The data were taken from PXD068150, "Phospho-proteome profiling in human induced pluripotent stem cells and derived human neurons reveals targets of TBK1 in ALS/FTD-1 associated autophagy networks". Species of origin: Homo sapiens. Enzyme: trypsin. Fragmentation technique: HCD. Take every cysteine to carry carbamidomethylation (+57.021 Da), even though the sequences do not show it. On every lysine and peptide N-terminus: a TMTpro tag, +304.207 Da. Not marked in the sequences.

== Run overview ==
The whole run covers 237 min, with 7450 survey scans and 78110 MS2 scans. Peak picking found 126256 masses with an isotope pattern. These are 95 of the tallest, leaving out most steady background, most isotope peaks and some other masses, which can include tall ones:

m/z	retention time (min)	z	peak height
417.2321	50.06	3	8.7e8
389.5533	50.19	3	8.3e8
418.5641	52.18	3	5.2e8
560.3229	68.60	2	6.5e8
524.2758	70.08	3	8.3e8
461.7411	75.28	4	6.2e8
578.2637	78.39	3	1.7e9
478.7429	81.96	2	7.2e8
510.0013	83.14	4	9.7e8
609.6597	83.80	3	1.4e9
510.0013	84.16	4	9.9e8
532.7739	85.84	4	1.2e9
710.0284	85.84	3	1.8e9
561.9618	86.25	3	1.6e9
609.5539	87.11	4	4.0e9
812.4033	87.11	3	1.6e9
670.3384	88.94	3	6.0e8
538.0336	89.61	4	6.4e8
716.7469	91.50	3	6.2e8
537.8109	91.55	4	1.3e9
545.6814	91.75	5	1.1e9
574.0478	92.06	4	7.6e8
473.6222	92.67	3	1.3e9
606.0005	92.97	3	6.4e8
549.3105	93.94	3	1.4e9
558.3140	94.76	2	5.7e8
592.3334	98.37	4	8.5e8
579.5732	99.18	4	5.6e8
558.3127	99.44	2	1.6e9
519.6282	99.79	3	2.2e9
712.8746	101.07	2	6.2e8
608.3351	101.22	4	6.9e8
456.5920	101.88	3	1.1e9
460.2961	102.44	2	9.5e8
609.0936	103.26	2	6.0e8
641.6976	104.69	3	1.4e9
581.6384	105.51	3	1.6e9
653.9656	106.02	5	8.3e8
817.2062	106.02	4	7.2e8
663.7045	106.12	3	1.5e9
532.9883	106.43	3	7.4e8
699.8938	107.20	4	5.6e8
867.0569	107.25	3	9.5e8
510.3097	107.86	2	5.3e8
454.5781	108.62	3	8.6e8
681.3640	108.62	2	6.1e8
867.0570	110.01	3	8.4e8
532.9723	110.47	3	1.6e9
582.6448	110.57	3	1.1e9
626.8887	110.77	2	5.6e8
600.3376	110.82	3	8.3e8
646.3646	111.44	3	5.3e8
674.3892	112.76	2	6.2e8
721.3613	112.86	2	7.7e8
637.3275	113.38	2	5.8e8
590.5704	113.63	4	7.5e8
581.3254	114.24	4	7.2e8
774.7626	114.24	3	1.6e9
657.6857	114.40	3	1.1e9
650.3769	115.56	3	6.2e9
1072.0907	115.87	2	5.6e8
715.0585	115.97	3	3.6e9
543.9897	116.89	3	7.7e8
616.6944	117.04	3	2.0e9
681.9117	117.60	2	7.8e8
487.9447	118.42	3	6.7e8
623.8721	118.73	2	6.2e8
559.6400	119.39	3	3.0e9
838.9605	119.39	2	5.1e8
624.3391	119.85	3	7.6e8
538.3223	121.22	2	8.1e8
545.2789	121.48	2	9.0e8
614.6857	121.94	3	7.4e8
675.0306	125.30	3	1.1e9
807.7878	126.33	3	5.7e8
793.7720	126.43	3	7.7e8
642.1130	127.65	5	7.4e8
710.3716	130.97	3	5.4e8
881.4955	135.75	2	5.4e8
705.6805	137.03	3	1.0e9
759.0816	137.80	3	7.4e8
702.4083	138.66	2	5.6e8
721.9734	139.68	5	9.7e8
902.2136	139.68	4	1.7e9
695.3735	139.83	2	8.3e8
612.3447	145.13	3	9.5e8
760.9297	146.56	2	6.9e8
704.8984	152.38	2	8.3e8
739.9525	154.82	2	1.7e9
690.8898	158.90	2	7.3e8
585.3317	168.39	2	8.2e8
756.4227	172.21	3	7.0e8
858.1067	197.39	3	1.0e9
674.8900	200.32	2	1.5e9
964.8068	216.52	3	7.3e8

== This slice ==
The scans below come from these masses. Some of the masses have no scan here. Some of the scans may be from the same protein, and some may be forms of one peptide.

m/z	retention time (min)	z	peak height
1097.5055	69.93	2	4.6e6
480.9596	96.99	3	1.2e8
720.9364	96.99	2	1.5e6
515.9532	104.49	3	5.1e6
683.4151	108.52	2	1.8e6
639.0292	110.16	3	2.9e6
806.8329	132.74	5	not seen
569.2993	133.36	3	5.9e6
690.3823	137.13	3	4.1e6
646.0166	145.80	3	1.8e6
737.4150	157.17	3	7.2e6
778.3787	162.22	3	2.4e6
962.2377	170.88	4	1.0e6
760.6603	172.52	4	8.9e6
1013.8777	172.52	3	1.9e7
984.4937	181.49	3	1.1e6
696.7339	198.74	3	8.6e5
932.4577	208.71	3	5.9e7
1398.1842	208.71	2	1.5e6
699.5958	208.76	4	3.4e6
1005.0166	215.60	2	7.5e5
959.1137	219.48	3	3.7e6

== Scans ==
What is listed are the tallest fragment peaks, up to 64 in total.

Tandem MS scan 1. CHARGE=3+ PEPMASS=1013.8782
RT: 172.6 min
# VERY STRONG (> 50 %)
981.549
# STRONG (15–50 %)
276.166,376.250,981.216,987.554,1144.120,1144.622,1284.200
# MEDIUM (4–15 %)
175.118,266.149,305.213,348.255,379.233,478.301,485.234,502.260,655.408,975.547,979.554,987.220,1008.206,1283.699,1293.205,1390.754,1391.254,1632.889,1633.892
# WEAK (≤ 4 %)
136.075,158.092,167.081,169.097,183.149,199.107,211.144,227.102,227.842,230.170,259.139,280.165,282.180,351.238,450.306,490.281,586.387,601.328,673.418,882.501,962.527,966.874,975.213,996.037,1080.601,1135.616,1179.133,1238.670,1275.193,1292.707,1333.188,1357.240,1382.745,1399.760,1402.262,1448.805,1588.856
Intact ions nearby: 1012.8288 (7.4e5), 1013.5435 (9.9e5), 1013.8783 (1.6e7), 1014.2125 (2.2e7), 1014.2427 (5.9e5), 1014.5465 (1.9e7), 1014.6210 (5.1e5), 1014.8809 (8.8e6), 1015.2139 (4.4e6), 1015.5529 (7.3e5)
Best match: APLS[Phospho]PSLNSRPSPISATPPALVPETR - more likely than not; APLSPS[Phospho]LNSRPSPISATPPALVPETR - less likely; APLSPSLNS[Phospho]RPSPISATPPALVPETR - less likely
These differ only in where the modification sits.
From: F-box only protein 42 (FBXO42, Q6P3S6)
Peak identities under the best match: y1-NH3 at 158.092; y1 at 175.118; y2-NH3 at 259.139; internal PPA at 266.149; y2 at 276.166; internal PAL at 282.180; cleaved tag at 305.213; a1 at 348.255; b1 at 376.250; internal PPAL at 379.233; internal PPALV at 478.301; y4-NH3 at 485.234; y9²⁺ at 490.281; y4 at 502.260; b3 at 586.387; y5 at 601.328; b4-H3PO4 at 655.408; y8 at 882.501; y9-NH3 at 962.527; y9 at 979.554; precursor-H3PO4³⁺ at 981.216; precursor-NH3³⁺ at 1008.206; y10 at 1080.601; y22-NH3²⁺ at 1135.616; y22²⁺ at 1144.120; y22²⁺ iso1 at 1144.622; y12 at 1238.670; y25-H3PO4²⁺ at 1283.699; y25-H3PO4²⁺ iso1 at 1284.200; y14 at 1448.805; y16 at 1632.889; y16 iso1 at 1633.892

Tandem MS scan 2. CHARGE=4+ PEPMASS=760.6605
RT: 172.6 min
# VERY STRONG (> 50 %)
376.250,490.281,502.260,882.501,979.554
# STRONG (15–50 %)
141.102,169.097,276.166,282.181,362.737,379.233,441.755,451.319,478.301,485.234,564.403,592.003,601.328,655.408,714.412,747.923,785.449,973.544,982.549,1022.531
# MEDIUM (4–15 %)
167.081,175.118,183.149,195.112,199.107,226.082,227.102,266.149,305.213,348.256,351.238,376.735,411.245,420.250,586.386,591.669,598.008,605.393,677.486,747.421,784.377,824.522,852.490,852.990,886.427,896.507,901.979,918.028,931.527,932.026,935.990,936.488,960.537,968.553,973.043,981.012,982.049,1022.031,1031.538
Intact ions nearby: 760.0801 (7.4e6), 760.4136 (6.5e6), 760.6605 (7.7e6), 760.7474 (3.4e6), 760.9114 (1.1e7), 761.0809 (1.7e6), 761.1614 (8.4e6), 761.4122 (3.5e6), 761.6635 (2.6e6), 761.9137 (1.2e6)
Best match: APLS[Phospho]PSLNSRPSPISATPPALVPETR - almost certain
From: F-box only protein 42 (FBXO42, Q6P3S6)
Peak identities: internal PA-CO at 141.102; internal PA at 169.097; y1 at 175.118; internal PP at 195.112; internal TP at 199.107; internal PE at 227.102; internal PPA at 266.149; y2 at 276.166; internal PAL at 282.181; cleaved tag at 305.213; a1 at 348.256; b1 at 376.250; internal PPAL at 379.233; y8²⁺ at 441.755; internal PPALV at 478.301; y4-NH3 at 485.234; y9²⁺ at 490.281; y4 at 502.260; b3 at 586.386; y5 at 601.328; b4-H3PO4 at 655.408; y6 at 714.412; b12-H3PO4²⁺ at 747.421; b12-H3PO4²⁺ iso1 at 747.923; y7 at 785.449; b14-H3PO4²⁺ at 852.490; b14-H3PO4²⁺ iso1 at 852.990; y8 at 882.501; b16-H3PO4²⁺ at 931.527; b16-H3PO4²⁺ iso1 at 932.026; b15-H2O²⁺ at 935.990; b15-NH3²⁺ at 936.488; y9 at 979.554; b17-H3PO4²⁺ at 982.049; b17-H3PO4²⁺ iso1 at 982.549; b17-H2O²⁺ at 1022.031; b17-NH3²⁺ at 1022.531

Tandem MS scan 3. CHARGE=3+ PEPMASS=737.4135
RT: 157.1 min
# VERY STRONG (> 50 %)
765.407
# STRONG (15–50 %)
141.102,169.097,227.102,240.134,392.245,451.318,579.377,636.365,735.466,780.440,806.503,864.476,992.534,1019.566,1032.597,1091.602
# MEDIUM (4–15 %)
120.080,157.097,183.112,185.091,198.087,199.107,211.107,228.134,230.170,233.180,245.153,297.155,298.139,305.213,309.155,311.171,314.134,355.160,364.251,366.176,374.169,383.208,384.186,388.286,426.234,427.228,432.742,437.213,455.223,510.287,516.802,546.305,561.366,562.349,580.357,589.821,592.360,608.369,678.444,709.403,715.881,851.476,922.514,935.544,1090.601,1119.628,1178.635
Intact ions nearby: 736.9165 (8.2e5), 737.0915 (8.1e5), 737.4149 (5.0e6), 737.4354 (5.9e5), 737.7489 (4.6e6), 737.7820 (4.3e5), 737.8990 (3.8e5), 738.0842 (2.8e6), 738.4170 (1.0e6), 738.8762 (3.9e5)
Best match: SPFEVQVSPEAGVQK - almost certain
From: Filamin-C (FLNC, Q14315)
Peak identities: imm. F at 120.080; internal GV at 157.097; internal SP at 185.091; internal PE-CO at 199.107; internal PE at 227.102; internal VQ at 228.134; internal PEA at 298.139; cleaved tag at 305.213; internal SPE at 314.134; internal PEAG at 355.160; a1 at 364.251; internal PFE at 374.169; b1 at 392.245; y1 at 451.318; y7²⁺ at 516.802; y2-H2O at 561.366; y2-NH3 at 562.349; y2 at 579.377; a3 at 608.369; b3 at 636.365; y3 at 678.444; y4 at 735.466; b4 at 765.407; y5 at 806.503; b5 at 864.476; y6 at 935.544; b6 at 992.534; y7 at 1032.597; b7 at 1091.602; y8 at 1119.628; b8 at 1178.635

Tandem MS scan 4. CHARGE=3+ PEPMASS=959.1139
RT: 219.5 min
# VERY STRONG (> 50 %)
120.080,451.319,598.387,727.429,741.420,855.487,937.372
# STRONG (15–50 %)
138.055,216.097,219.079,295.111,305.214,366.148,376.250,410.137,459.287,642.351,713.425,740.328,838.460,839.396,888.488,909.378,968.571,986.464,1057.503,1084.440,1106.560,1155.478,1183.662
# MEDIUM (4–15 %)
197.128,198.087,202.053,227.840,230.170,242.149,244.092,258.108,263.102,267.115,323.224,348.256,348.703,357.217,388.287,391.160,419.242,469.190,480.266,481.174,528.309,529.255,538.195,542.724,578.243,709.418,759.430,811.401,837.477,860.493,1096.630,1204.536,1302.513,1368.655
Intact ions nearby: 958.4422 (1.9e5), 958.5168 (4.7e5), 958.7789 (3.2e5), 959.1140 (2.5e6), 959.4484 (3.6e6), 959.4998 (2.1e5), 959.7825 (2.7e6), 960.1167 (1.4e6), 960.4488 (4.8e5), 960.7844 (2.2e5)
Best match: AT[Phospho]S[Phospho]NVFAM[Oxidation]FDQSQIQEFK - almost certain
From: Myosin regulatory light polypeptide 9 (MYL9, P24844) (or a close relative)
Peak identities: imm. F at 120.080; internal QS-H2O at 198.087; internal QS at 216.097; internal AM[Oxidation] at 219.079; internal QI at 242.149; internal DQ at 244.092; internal QE at 258.108; internal FD at 263.102; internal M[Oxidation]F-CO at 267.115; internal M[Oxidation]F at 295.111; cleaved tag at 305.214; a1 at 348.256; internal FAM[Oxidation] at 366.148; b1 at 376.250; internal FDQ at 391.160; internal M[Oxidation]FD at 410.137; y4-H2O²⁺ at 419.242; y1 at 451.319; b2-H3PO4 at 459.287; internal AM[Oxidation]FD at 481.174; internal M[Oxidation]FDQ at 538.195; y2 at 598.387; y3-H2O at 709.418; y3 at 727.429; b4-H3PO4 at 740.328; y4-H2O at 837.477; y4-NH3 at 838.460; b5-H3PO4 at 839.396; y4 at 855.487; a5 at 909.378; b5 at 937.372; y5 at 968.571; b6-H3PO4 at 986.464; b7-H3PO4 at 1057.503; b6 at 1084.440; y6 at 1096.630; b7 at 1155.478; y7 at 1183.662; b8-H3PO4 at 1204.536; b8 at 1302.513

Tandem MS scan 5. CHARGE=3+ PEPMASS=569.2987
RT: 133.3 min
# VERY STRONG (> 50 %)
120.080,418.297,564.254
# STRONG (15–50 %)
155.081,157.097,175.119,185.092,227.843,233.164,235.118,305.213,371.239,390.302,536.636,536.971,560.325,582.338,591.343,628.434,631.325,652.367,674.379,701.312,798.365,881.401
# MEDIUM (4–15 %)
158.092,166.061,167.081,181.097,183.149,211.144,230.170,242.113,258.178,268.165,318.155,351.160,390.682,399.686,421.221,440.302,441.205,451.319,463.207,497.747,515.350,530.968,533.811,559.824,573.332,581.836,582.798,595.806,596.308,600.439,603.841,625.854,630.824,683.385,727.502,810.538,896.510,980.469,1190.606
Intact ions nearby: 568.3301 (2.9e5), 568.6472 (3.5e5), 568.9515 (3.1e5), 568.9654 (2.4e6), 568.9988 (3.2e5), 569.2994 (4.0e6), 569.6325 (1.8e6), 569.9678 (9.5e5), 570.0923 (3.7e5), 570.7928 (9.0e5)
Best match: LPLVT[Phospho]PHTQCR - almost certain
From: 26S proteasome regulatory subunit 4 (PSMC1, P62191)
Peak identities: y1-NH3 at 158.092; y1 at 175.119; internal PL-CO at 183.149; internal PL at 211.144; internal PH at 235.118; cleaved tag at 305.213; y5²⁺ at 351.160; a1 at 390.302; y6-H2O²⁺ at 390.682; y6²⁺ at 399.686; b1 at 418.297; y7-H3PO4²⁺ at 441.205; y3 at 463.207; b2 at 515.350; precursor-H3PO4³⁺ at 536.636; y4 at 564.254; y10-H3PO4²⁺ at 595.806; y10-H3PO4²⁺ iso1 at 596.308; a3 at 600.439; b3 at 628.434; y5 at 701.312; b4 at 727.502; y6 at 798.365; b5-H3PO4 at 810.538; y7-H3PO4 at 881.401; y8-H3PO4 at 980.469; y10-H3PO4 at 1190.606

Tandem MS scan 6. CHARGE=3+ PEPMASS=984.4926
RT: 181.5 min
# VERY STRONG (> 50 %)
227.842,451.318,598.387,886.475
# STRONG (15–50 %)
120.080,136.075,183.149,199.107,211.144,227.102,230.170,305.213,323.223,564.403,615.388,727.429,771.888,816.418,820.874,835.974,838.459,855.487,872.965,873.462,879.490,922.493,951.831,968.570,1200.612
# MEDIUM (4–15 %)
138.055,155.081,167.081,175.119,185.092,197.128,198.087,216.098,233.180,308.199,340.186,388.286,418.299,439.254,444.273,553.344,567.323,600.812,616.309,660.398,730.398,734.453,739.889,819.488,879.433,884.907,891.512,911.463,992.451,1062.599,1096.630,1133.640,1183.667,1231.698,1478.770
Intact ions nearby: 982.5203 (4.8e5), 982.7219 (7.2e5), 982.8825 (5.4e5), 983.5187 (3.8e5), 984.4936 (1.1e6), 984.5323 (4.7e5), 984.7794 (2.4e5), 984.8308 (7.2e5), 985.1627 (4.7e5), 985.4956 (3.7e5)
Compared with scan 4, this peptide measures about 76.14 Da heavier. Recurring here: that scan's y1, y2, y3, y4, y5, y6 and y7.
Best match: RAT[Phospho]SNVFAM[Oxidation]FDQSQIQEFK - highly likely; RATS[Phospho]NVFAM[Oxidation]FDQSQIQEFK - less likely
These differ only in where the modification sits.
From: Myosin regulatory light polypeptide 9 (MYL9, P24844) (or a close relative)
Peak identities under the best match: imm. F at 120.080; cleaved tag at 305.213; b3-H3PO4²⁺ at 308.199; y1 at 451.318; b8-H3PO4²⁺ at 567.323; y2 at 598.387; b3-H3PO4 at 615.388; b8²⁺ at 616.309; y3 at 727.429; b11-H3PO4²⁺ at 771.888; b11²⁺ at 820.874; y4-NH3 at 838.459; y4 at 855.487; b13-H3PO4²⁺ at 879.433; b12²⁺ at 884.907; precursor-H3PO4³⁺ at 951.831; y5 at 968.570; b14²⁺ at 992.451; b7-H3PO4 at 1062.599; y6 at 1096.630; b8-H3PO4 at 1133.640; y7 at 1183.667

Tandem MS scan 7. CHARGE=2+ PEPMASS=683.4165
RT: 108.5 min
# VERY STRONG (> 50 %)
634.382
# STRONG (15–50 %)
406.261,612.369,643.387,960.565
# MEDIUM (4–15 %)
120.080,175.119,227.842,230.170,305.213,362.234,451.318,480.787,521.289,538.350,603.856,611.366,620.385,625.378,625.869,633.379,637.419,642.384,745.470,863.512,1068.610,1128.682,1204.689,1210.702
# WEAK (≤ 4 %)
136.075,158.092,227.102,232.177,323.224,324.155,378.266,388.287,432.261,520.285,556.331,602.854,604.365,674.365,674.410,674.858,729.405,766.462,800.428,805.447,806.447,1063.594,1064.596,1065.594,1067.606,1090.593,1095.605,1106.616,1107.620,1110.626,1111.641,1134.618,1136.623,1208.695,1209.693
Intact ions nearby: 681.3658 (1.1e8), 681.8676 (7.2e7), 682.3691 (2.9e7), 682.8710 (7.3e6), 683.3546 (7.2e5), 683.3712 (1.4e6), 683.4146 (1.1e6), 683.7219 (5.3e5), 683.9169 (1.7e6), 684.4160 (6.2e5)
Best match: TPPEVSK - almost certain
From: Splicing factor 3B subunit 3 (SF3B3, Q15393)
Peak identities: cleaved tag at 305.213; internal PPE at 324.155; a1 at 378.266; b1 at 406.261; y5²⁺ at 432.261; y1 at 451.318; y6²⁺ at 480.787; y2 at 538.350; y3 at 637.419; precursor-H2O²⁺ at 674.410; b4 at 729.405; y4 at 766.462; y5 at 863.512; y6 at 960.565

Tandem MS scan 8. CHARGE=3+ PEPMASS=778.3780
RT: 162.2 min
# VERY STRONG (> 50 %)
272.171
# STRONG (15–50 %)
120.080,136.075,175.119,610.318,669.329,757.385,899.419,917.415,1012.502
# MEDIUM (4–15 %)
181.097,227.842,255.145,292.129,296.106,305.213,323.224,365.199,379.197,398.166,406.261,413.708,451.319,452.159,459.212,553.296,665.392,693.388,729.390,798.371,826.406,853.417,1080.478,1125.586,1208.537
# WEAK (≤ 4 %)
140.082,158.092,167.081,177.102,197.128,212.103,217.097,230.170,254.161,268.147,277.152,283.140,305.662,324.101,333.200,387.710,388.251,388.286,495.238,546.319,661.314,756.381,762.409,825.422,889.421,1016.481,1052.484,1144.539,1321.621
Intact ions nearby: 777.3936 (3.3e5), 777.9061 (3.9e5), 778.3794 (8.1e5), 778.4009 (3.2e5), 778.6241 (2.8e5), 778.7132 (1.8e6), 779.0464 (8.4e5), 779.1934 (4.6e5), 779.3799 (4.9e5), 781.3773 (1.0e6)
Best match: TM[Oxidation]GFCYQILTEPNADPR - almost certain
From: Importin-7 (IPO7, O95373)
Peak identities: imm. F at 120.080; imm. Y at 136.075; y1-NH3 at 158.092; y1 at 175.119; internal PN at 212.103; y2-H2O at 254.161; y2-NH3 at 255.145; y2 at 272.171; internal PNA at 283.140; internal YQ at 292.129; internal CY-CO at 296.106; cleaved tag at 305.213; internal CY at 324.101; internal PNAD at 398.166; b1 at 406.261; internal CYQ at 452.159; b3-CH4SO at 546.319; b2 at 553.296; b3 at 610.318; y6 at 669.329; b4-CH4SO at 693.388; a4 at 729.390; b4 at 757.385; y7 at 798.371; b5-CH4SO at 853.417; a5 at 889.421; y8 at 899.419; b5 at 917.415; y9 at 1012.502; b6-CH4SO at 1016.481; a6 at 1052.484; b6 at 1080.478; y10 at 1125.586; b7-CH4SO at 1144.539; b7 at 1208.537; b8 at 1321.621

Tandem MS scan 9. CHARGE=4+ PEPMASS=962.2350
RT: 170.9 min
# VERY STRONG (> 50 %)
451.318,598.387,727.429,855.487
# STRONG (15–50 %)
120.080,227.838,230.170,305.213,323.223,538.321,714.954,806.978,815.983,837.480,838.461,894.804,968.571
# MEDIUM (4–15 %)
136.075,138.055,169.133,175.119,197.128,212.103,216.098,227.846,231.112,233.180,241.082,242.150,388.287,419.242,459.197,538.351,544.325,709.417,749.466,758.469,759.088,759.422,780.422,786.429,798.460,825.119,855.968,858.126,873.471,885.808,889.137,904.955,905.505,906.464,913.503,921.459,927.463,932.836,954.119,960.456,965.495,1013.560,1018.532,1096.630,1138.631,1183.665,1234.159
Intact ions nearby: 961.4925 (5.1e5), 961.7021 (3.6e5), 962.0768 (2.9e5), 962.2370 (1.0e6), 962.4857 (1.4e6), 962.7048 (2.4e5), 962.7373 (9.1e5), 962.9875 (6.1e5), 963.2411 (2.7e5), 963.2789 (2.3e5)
Compared with scan 6, the neutral mass is about 894.45 Da heavier. The peaks in common include that scan's y1, y2, y3, y4, y5, y6 and y7.
Best match: KRPQRAT[Phospho]S[Phospho]N[Deamidated]VFAM[Oxidation]FDQSQIQEFK - highly likely
From: Myosin regulatory light polypeptide 9 (MYL9, P24844) (or a close relative)
Peak identities: imm. F at 120.080; internal QS at 216.098; internal QI at 242.150; cleaved tag at 305.213; y4-H2O²⁺ at 419.242; y1 at 451.318; internal RPQR at 538.321; y2 at 598.387; y3-H2O at 709.417; b7-H3PO4²⁺ at 714.954; y3 at 727.429; b8-H3PO4²⁺ at 798.460; y4-H2O at 837.480; y4-NH3 at 838.461; y4 at 855.487; b9-H3PO4²⁺ at 855.968; b9²⁺ at 904.955; b10-H3PO4²⁺ at 905.505; y5 at 968.571; y6 at 1096.630; y7 at 1183.665

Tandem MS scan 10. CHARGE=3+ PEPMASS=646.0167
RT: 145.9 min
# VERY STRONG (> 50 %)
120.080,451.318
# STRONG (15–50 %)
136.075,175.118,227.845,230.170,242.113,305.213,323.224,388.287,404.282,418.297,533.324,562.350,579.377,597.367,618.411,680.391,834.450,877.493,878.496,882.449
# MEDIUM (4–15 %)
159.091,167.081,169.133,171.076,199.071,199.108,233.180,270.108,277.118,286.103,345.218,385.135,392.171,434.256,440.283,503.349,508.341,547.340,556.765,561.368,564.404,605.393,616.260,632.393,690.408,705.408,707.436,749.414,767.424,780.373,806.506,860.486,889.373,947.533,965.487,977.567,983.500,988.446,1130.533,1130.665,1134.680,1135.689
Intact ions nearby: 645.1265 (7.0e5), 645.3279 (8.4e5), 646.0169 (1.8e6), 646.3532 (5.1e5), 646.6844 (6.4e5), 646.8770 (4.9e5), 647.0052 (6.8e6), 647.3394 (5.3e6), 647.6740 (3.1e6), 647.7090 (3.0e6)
Best match: LDFSDTM[Oxidation]VQQK - almost certain
From: Serine/threonine-protein kinase N2 (PKN2, Q16513)
Peak identities: imm. F at 120.080; cleaved tag at 305.213; b1 at 418.297; y1 at 451.318; b2 at 533.324; y2-H2O at 561.368; y2-NH3 at 562.350; y2 at 579.377; b3 at 680.391; y3-NH3 at 690.408; y3 at 707.436; b4-H2O at 749.414; b4 at 767.424; y4 at 806.506; b5 at 882.449; b6-H2O at 965.487; b6 at 983.500; b7 at 1130.533

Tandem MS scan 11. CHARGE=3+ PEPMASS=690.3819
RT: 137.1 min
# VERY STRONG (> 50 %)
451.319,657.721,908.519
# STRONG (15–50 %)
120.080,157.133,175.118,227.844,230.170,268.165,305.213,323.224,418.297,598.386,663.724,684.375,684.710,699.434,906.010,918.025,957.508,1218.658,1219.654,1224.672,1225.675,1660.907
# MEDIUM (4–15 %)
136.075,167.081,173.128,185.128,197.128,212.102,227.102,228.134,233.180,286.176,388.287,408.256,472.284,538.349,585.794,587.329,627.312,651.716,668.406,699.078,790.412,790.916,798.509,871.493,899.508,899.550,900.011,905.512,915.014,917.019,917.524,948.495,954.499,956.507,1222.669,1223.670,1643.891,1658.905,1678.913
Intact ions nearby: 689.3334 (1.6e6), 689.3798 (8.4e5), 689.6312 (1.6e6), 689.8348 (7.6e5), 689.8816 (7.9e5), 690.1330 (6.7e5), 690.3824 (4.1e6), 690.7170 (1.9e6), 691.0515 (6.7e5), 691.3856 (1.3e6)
Best match: LTARS[Phospho]QETVTFK - more likely than not; LT[Phospho]ARSQETVTFK - less likely
These differ only in where the modification sits.
From: Zinc finger protein 286A (ZNF286A, Q9HBT8)
Peak identities under the best match: imm. F at 120.080; cleaved tag at 305.213; b5-H3PO4²⁺ at 408.256; b1 at 418.297; y1 at 451.319; b6-H3PO4²⁺ at 472.284; b7²⁺ at 585.794; b8-H3PO4²⁺ at 587.329; y2 at 598.386; b8-H2O²⁺ at 627.312; precursor-H3PO4³⁺ at 657.721; precursor-H2O³⁺ at 684.375; precursor-NH3³⁺ at 684.710; y3 at 699.434; y4 at 798.509; y5 at 899.550; y8-H3PO4 at 1225.675

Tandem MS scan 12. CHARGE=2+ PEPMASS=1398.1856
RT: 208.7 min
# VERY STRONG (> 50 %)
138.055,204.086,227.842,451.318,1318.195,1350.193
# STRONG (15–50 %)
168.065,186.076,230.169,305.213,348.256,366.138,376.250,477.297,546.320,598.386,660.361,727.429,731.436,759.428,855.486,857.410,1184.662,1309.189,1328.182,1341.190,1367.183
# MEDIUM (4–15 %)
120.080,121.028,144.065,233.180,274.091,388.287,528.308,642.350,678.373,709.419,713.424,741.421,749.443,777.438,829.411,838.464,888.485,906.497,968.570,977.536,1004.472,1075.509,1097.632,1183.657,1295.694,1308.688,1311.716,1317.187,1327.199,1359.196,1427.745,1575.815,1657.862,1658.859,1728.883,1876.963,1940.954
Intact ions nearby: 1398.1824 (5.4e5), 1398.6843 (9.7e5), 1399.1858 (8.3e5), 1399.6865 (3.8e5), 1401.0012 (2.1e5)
Against scan 4, this peptide measures about 79.96 Da lighter. Shared peaks include scan 4's b1, y1, y2, y3, y4, y5 and y7. Shifted by that mass: that scan's b5 to 857.410, b6 to 1004.472, b7 to 1075.509.
Best match: ATS[Phospho]NVFAM[Oxidation]FDQSQIQEFK - almost certain
From: Myosin regulatory light polypeptide 9 (MYL9, P24844) (or a close relative)
Peak identities: imm. F at 120.080; cleaved tag at 305.213; a1 at 348.256; b1 at 376.250; y1 at 451.318; b2 at 477.297; b3-H3PO4 at 546.320; y2 at 598.386; b4-H3PO4 at 660.361; y3-H2O at 709.419; y3 at 727.429; b5-H3PO4 at 759.428; a5 at 829.411; y4-NH3 at 838.464; y4 at 855.486; b5 at 857.410; b6-H3PO4 at 906.497; y5 at 968.570; b7-H3PO4 at 977.536; b6 at 1004.472; b7 at 1075.509; y7 at 1183.657; y8 at 1311.716

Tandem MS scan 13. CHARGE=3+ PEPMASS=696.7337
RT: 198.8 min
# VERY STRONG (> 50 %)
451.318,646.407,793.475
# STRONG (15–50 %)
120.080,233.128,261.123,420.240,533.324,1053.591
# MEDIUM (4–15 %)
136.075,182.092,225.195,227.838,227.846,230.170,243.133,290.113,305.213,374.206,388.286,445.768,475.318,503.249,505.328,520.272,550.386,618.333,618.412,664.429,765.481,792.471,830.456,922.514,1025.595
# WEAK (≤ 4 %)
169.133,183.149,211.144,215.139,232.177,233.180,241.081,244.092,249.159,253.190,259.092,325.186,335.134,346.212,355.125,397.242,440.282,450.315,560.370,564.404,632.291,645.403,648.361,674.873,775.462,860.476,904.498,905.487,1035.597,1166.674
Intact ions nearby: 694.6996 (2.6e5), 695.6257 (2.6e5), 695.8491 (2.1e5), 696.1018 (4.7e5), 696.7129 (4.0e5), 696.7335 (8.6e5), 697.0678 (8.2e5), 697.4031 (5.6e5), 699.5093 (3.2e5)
Best match: DILFPYIEENVK - almost certain
From: Enolase-phosphatase E1 (ENOPH1, Q9UHY7)
Peak identities: imm. F at 120.080; imm. Y at 136.075; internal IE-CO at 215.139; internal PY-CO at 233.128; internal EE-H2O at 241.081; internal IE at 243.133; internal EN at 244.092; internal EE at 259.092; internal PY at 261.123; cleaved tag at 305.213; internal PYI at 374.206; y4²⁺ at 397.242; b1 at 420.240; y1 at 451.318; internal PYIE at 503.249; a2 at 505.328; b2 at 533.324; y2 at 550.386; a3 at 618.412; internal PYIEE at 632.291; b3 at 646.407; y8²⁺ at 648.361; y3 at 664.429; a4 at 765.481; b4-H2O at 775.462; b4 at 793.475; y5-H2O at 904.498; y5-NH3 at 905.487; y5 at 922.514; a6 at 1025.595; y6 at 1035.597; b6 at 1053.591; b7 at 1166.674

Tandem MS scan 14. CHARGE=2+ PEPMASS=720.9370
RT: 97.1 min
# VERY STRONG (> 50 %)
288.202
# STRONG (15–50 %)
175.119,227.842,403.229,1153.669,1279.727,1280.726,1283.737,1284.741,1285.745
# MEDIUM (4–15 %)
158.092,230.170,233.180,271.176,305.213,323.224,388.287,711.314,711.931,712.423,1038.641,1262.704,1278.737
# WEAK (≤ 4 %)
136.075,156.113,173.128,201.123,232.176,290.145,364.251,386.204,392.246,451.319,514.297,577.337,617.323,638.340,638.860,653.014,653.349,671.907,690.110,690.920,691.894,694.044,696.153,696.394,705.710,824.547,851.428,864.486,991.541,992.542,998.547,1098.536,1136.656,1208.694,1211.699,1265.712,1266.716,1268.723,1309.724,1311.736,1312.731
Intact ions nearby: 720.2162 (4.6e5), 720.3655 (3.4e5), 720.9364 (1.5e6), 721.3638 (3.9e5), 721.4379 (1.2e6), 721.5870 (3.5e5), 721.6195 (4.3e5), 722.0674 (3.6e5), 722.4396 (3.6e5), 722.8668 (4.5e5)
Best match: SKVDDLR - highly likely
From: 26S proteasome regulatory subunit 4 (PSMC1, P62191)
Peak identities: y1-NH3 at 158.092; y1 at 175.119; y2-NH3 at 271.176; y2 at 288.202; cleaved tag at 305.213; a1 at 364.251; y3-NH3 at 386.204; b1 at 392.246; y3 at 403.229; b5²⁺ at 577.337; y5 at 617.323; precursor-H2O²⁺ at 711.931; precursor-NH3²⁺ at 712.423; b2 at 824.547; b4 at 1038.641; b5 at 1153.669

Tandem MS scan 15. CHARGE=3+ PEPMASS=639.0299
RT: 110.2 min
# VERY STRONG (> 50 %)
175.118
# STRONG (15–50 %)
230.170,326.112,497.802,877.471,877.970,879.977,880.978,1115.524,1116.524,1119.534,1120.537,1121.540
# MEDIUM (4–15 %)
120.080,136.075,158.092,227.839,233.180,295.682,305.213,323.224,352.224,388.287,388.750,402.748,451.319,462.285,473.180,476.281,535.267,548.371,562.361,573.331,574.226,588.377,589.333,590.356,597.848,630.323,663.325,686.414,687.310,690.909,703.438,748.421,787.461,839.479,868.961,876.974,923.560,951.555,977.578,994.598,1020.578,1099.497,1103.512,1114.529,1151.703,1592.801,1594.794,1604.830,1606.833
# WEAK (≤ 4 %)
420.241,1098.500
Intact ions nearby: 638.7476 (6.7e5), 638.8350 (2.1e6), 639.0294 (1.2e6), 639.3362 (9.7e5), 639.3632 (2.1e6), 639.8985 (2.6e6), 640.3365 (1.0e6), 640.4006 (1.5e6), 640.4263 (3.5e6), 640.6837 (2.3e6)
Best match: DDGATSSVSALKR - highly likely
From: DNA polymerase epsilon catalytic subunit A (POLE, Q07864)
Peak identities: y1-NH3 at 158.092; y1 at 175.118; cleaved tag at 305.213; b1 at 420.241; b2 at 535.267; b4 at 663.325; y11²⁺ at 690.909; y12²⁺ at 748.421; y8 at 1151.703

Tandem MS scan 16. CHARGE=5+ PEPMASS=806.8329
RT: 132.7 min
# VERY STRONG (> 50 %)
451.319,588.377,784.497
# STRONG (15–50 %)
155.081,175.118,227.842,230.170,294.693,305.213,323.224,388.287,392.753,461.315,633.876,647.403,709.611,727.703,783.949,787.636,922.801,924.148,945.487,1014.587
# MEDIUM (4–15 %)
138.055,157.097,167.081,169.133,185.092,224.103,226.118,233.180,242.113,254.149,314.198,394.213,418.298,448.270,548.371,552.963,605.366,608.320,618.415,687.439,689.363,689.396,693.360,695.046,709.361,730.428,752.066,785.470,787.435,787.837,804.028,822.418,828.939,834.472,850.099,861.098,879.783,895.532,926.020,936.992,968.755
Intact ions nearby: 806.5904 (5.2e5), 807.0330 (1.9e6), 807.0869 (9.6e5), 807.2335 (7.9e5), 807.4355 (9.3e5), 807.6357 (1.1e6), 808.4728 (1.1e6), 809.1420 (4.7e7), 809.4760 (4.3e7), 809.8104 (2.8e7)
Best match: RPS[Phospho]CPLKEPSPQNGNITAQGPSIQPVHK - highly likely
From: Ras association domain-containing protein 4 (RASSF4, Q9H2L5)
Peak identities: internal GP at 155.081; internal PS-CO at 157.097; internal PS-H2O at 167.081; internal PS at 185.092; internal GPS-H2O at 224.103; internal PQ at 226.118; internal GPS at 242.113; y2²⁺ at 294.693; cleaved tag at 305.213; b3-H3PO4²⁺ at 314.198; y4²⁺ at 392.753; b4-H3PO4²⁺ at 394.213; y5-NH3²⁺ at 448.270; y1 at 451.319; b1 at 461.315; b8³⁺ at 552.963; y2 at 588.377; y8²⁺ at 605.366; y9²⁺ at 633.876; y3 at 687.439; b12³⁺ at 689.363; y10-NH3²⁺ at 689.396; y12²⁺ at 783.949; y4 at 784.497; b8²⁺ at 828.939; y5-NH3 at 895.532; y15²⁺ at 926.020

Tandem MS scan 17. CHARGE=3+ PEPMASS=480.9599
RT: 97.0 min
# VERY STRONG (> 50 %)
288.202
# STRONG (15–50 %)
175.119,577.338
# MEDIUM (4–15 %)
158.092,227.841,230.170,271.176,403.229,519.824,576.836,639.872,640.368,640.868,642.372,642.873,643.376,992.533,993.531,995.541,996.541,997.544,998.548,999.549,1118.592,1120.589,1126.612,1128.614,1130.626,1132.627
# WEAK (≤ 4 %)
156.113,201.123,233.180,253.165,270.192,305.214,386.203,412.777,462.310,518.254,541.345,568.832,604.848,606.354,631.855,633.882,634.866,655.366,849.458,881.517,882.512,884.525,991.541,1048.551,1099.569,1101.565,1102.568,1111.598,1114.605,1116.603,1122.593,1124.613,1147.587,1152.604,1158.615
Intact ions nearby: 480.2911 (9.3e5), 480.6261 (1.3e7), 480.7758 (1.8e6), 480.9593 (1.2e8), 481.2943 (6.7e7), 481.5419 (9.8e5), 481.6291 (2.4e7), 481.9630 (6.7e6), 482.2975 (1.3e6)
The same neutral mass as scan 14, in a different charge state and at about the same time. The peaks in common include scan 14's b5²⁺, y1, y2 and y3.
Best match: SKVDDLR - almost certain
From: 26S proteasome regulatory subunit 4 (PSMC1, P62191)
Peak identities: y1-NH3 at 158.092; y1 at 175.119; y2-H2O at 270.192; y2-NH3 at 271.176; y2 at 288.202; cleaved tag at 305.214; y3-NH3 at 386.203; y3 at 403.229; b2²⁺ at 412.777; b3²⁺ at 462.310; y4 at 518.254; b4²⁺ at 519.824; b5²⁺ at 577.338; b6²⁺ at 633.882

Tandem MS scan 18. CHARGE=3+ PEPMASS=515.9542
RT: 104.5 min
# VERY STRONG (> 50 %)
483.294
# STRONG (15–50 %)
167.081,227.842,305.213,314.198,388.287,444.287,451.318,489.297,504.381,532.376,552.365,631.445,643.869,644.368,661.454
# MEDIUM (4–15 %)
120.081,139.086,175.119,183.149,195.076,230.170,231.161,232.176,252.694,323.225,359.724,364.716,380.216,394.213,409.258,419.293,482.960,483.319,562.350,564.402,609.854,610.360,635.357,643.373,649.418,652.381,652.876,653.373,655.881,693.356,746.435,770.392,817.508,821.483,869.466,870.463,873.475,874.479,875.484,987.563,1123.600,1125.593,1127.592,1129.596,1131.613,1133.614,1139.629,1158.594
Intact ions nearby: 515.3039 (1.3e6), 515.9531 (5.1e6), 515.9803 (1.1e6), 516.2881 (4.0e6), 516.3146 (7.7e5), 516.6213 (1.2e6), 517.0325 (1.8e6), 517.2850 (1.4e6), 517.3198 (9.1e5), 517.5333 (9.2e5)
Best match: RPS[Phospho]CPLK - almost certain
From: Ras association domain-containing protein 4 (RASSF4, Q9H2L5)
Peak identities: b1²⁺ at 231.161; cleaved tag at 305.213; b3-H3PO4²⁺ at 314.198; b4-H3PO4²⁺ at 394.213; y1 at 451.318; precursor-H3PO4³⁺ at 483.294; y2 at 564.402; y3 at 661.454; y4 at 821.483; y6-H3PO4 at 987.563

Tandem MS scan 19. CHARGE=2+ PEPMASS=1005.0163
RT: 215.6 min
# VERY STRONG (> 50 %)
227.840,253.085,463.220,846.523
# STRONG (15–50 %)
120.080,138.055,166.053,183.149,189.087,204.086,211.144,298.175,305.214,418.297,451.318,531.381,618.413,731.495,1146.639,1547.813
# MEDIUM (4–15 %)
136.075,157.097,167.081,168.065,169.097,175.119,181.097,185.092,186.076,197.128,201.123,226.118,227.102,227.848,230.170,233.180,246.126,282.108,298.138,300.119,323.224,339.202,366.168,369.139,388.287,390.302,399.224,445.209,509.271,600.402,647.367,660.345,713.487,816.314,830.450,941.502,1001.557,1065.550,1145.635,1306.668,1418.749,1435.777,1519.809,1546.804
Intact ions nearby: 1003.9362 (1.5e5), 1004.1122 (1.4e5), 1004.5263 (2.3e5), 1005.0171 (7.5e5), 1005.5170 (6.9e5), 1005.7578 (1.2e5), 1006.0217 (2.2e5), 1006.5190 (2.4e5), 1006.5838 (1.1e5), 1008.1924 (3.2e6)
Best match: IISLDPSDCLQPLSM[Oxidation] - almost certain
From: Splicing factor 3B subunit 3 (SF3B3, Q15393)
Peak identities: internal PS-CO at 157.097; y1 at 166.053; internal PS-H2O at 167.081; internal PL-CO at 183.149; internal PS at 185.092; y2-CH4SO at 189.087; internal IS at 201.123; internal PL at 211.144; internal QP at 226.118; y2 at 253.085; internal DPS-H2O at 282.108; internal PLS at 298.175; internal DPS at 300.119; cleaved tag at 305.214; internal LQP at 339.202; y3 at 366.168; a1 at 390.302; y4-CH4SO at 399.224; b1 at 418.297; y4-H2O at 445.209; y4 at 463.220; b2 at 531.381; b3-H2O at 600.402; b3 at 618.413; b4-H2O at 713.487; b4 at 731.495; b5 at 846.523; b8 at 1145.635; b10 at 1418.749; b11 at 1546.804

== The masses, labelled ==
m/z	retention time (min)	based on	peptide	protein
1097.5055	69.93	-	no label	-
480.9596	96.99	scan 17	SKVDDLR	PSMC1
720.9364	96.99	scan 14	SKVDDLR	PSMC1
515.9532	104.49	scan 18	RPS[Phospho]CPLK	RASSF4
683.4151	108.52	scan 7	TPPEVSK	SF3B3
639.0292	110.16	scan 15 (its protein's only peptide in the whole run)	DDGATSSVSALKR	POLE (rests on one peptide)
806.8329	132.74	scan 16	RPS[Phospho]CPLKEPSPQNGNITAQGPSIQPVHK	RASSF4
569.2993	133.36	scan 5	LPLVT[Phospho]PHTQCR	PSMC1
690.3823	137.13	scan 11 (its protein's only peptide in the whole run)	LTARS[Phospho]QETVTFK (site uncertain)	ZNF286A (rests on one peptide)
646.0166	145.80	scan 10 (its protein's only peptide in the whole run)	LDFSDTM[Oxidation]VQQK	PKN2 (rests on one peptide)
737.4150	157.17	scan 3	SPFEVQVSPEAGVQK	FLNC
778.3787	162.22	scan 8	TM[Oxidation]GFCYQILTEPNADPR	IPO7
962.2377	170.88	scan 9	KRPQRAT[Phospho]S[Phospho]N[Deamidated]VFAM[Oxidation]FDQSQIQEFK	MYL9 (or a close relative)
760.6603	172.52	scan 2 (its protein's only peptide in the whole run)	APLS[Phospho]PSLNSRPSPISATPPALVPETR	FBXO42 (rests on one peptide)
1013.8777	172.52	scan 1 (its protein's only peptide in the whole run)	APLS[Phospho]PSLNSRPSPISATPPALVPETR (site uncertain)	FBXO42 (rests on one peptide)
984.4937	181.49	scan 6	RAT[Phospho]SNVFAM[Oxidation]FDQSQIQEFK (site uncertain)	MYL9 (or a close relative)
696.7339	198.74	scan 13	DILFPYIEENVK	ENOPH1
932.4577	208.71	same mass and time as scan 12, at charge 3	ATS[Phospho]NVFAM[Oxidation]FDQSQIQEFK	MYL9 (or a close relative)
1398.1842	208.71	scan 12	ATS[Phospho]NVFAM[Oxidation]FDQSQIQEFK	MYL9 (or a close relative)
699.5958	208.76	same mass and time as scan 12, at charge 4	ATS[Phospho]NVFAM[Oxidation]FDQSQIQEFK	MYL9 (or a close relative)
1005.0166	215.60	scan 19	IISLDPSDCLQPLSM[Oxidation]	SF3B3
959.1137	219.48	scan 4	AT[Phospho]S[Phospho]NVFAM[Oxidation]FDQSQIQEFK	MYL9 (or a close relative)

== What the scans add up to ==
- Scans 4, 6, 9 and 12: 3 peptides of Myosin regulatory light polypeptide 9 (MYL9, P24844). These scans cover residues 13-35 of its 172 residues. Each could also come from a close relative.
- Scans 5, 14 and 17: 2 peptides of 26S proteasome regulatory subunit 4 (PSMC1, P62191). These scans cover residues 49-59 and 97-103 of its 440 residues.
- Scans 7 and 19: 2 peptides of Splicing factor 3B subunit 3 (SF3B3, Q15393). These scans cover residues 616-630 and 1200-1206 of its 1217 residues.
- Scans 16 and 18: 2 peptides of Ras association domain-containing protein 4 (RASSF4, Q9H2L5). These scans cover residues 89-116 of its 321 residues.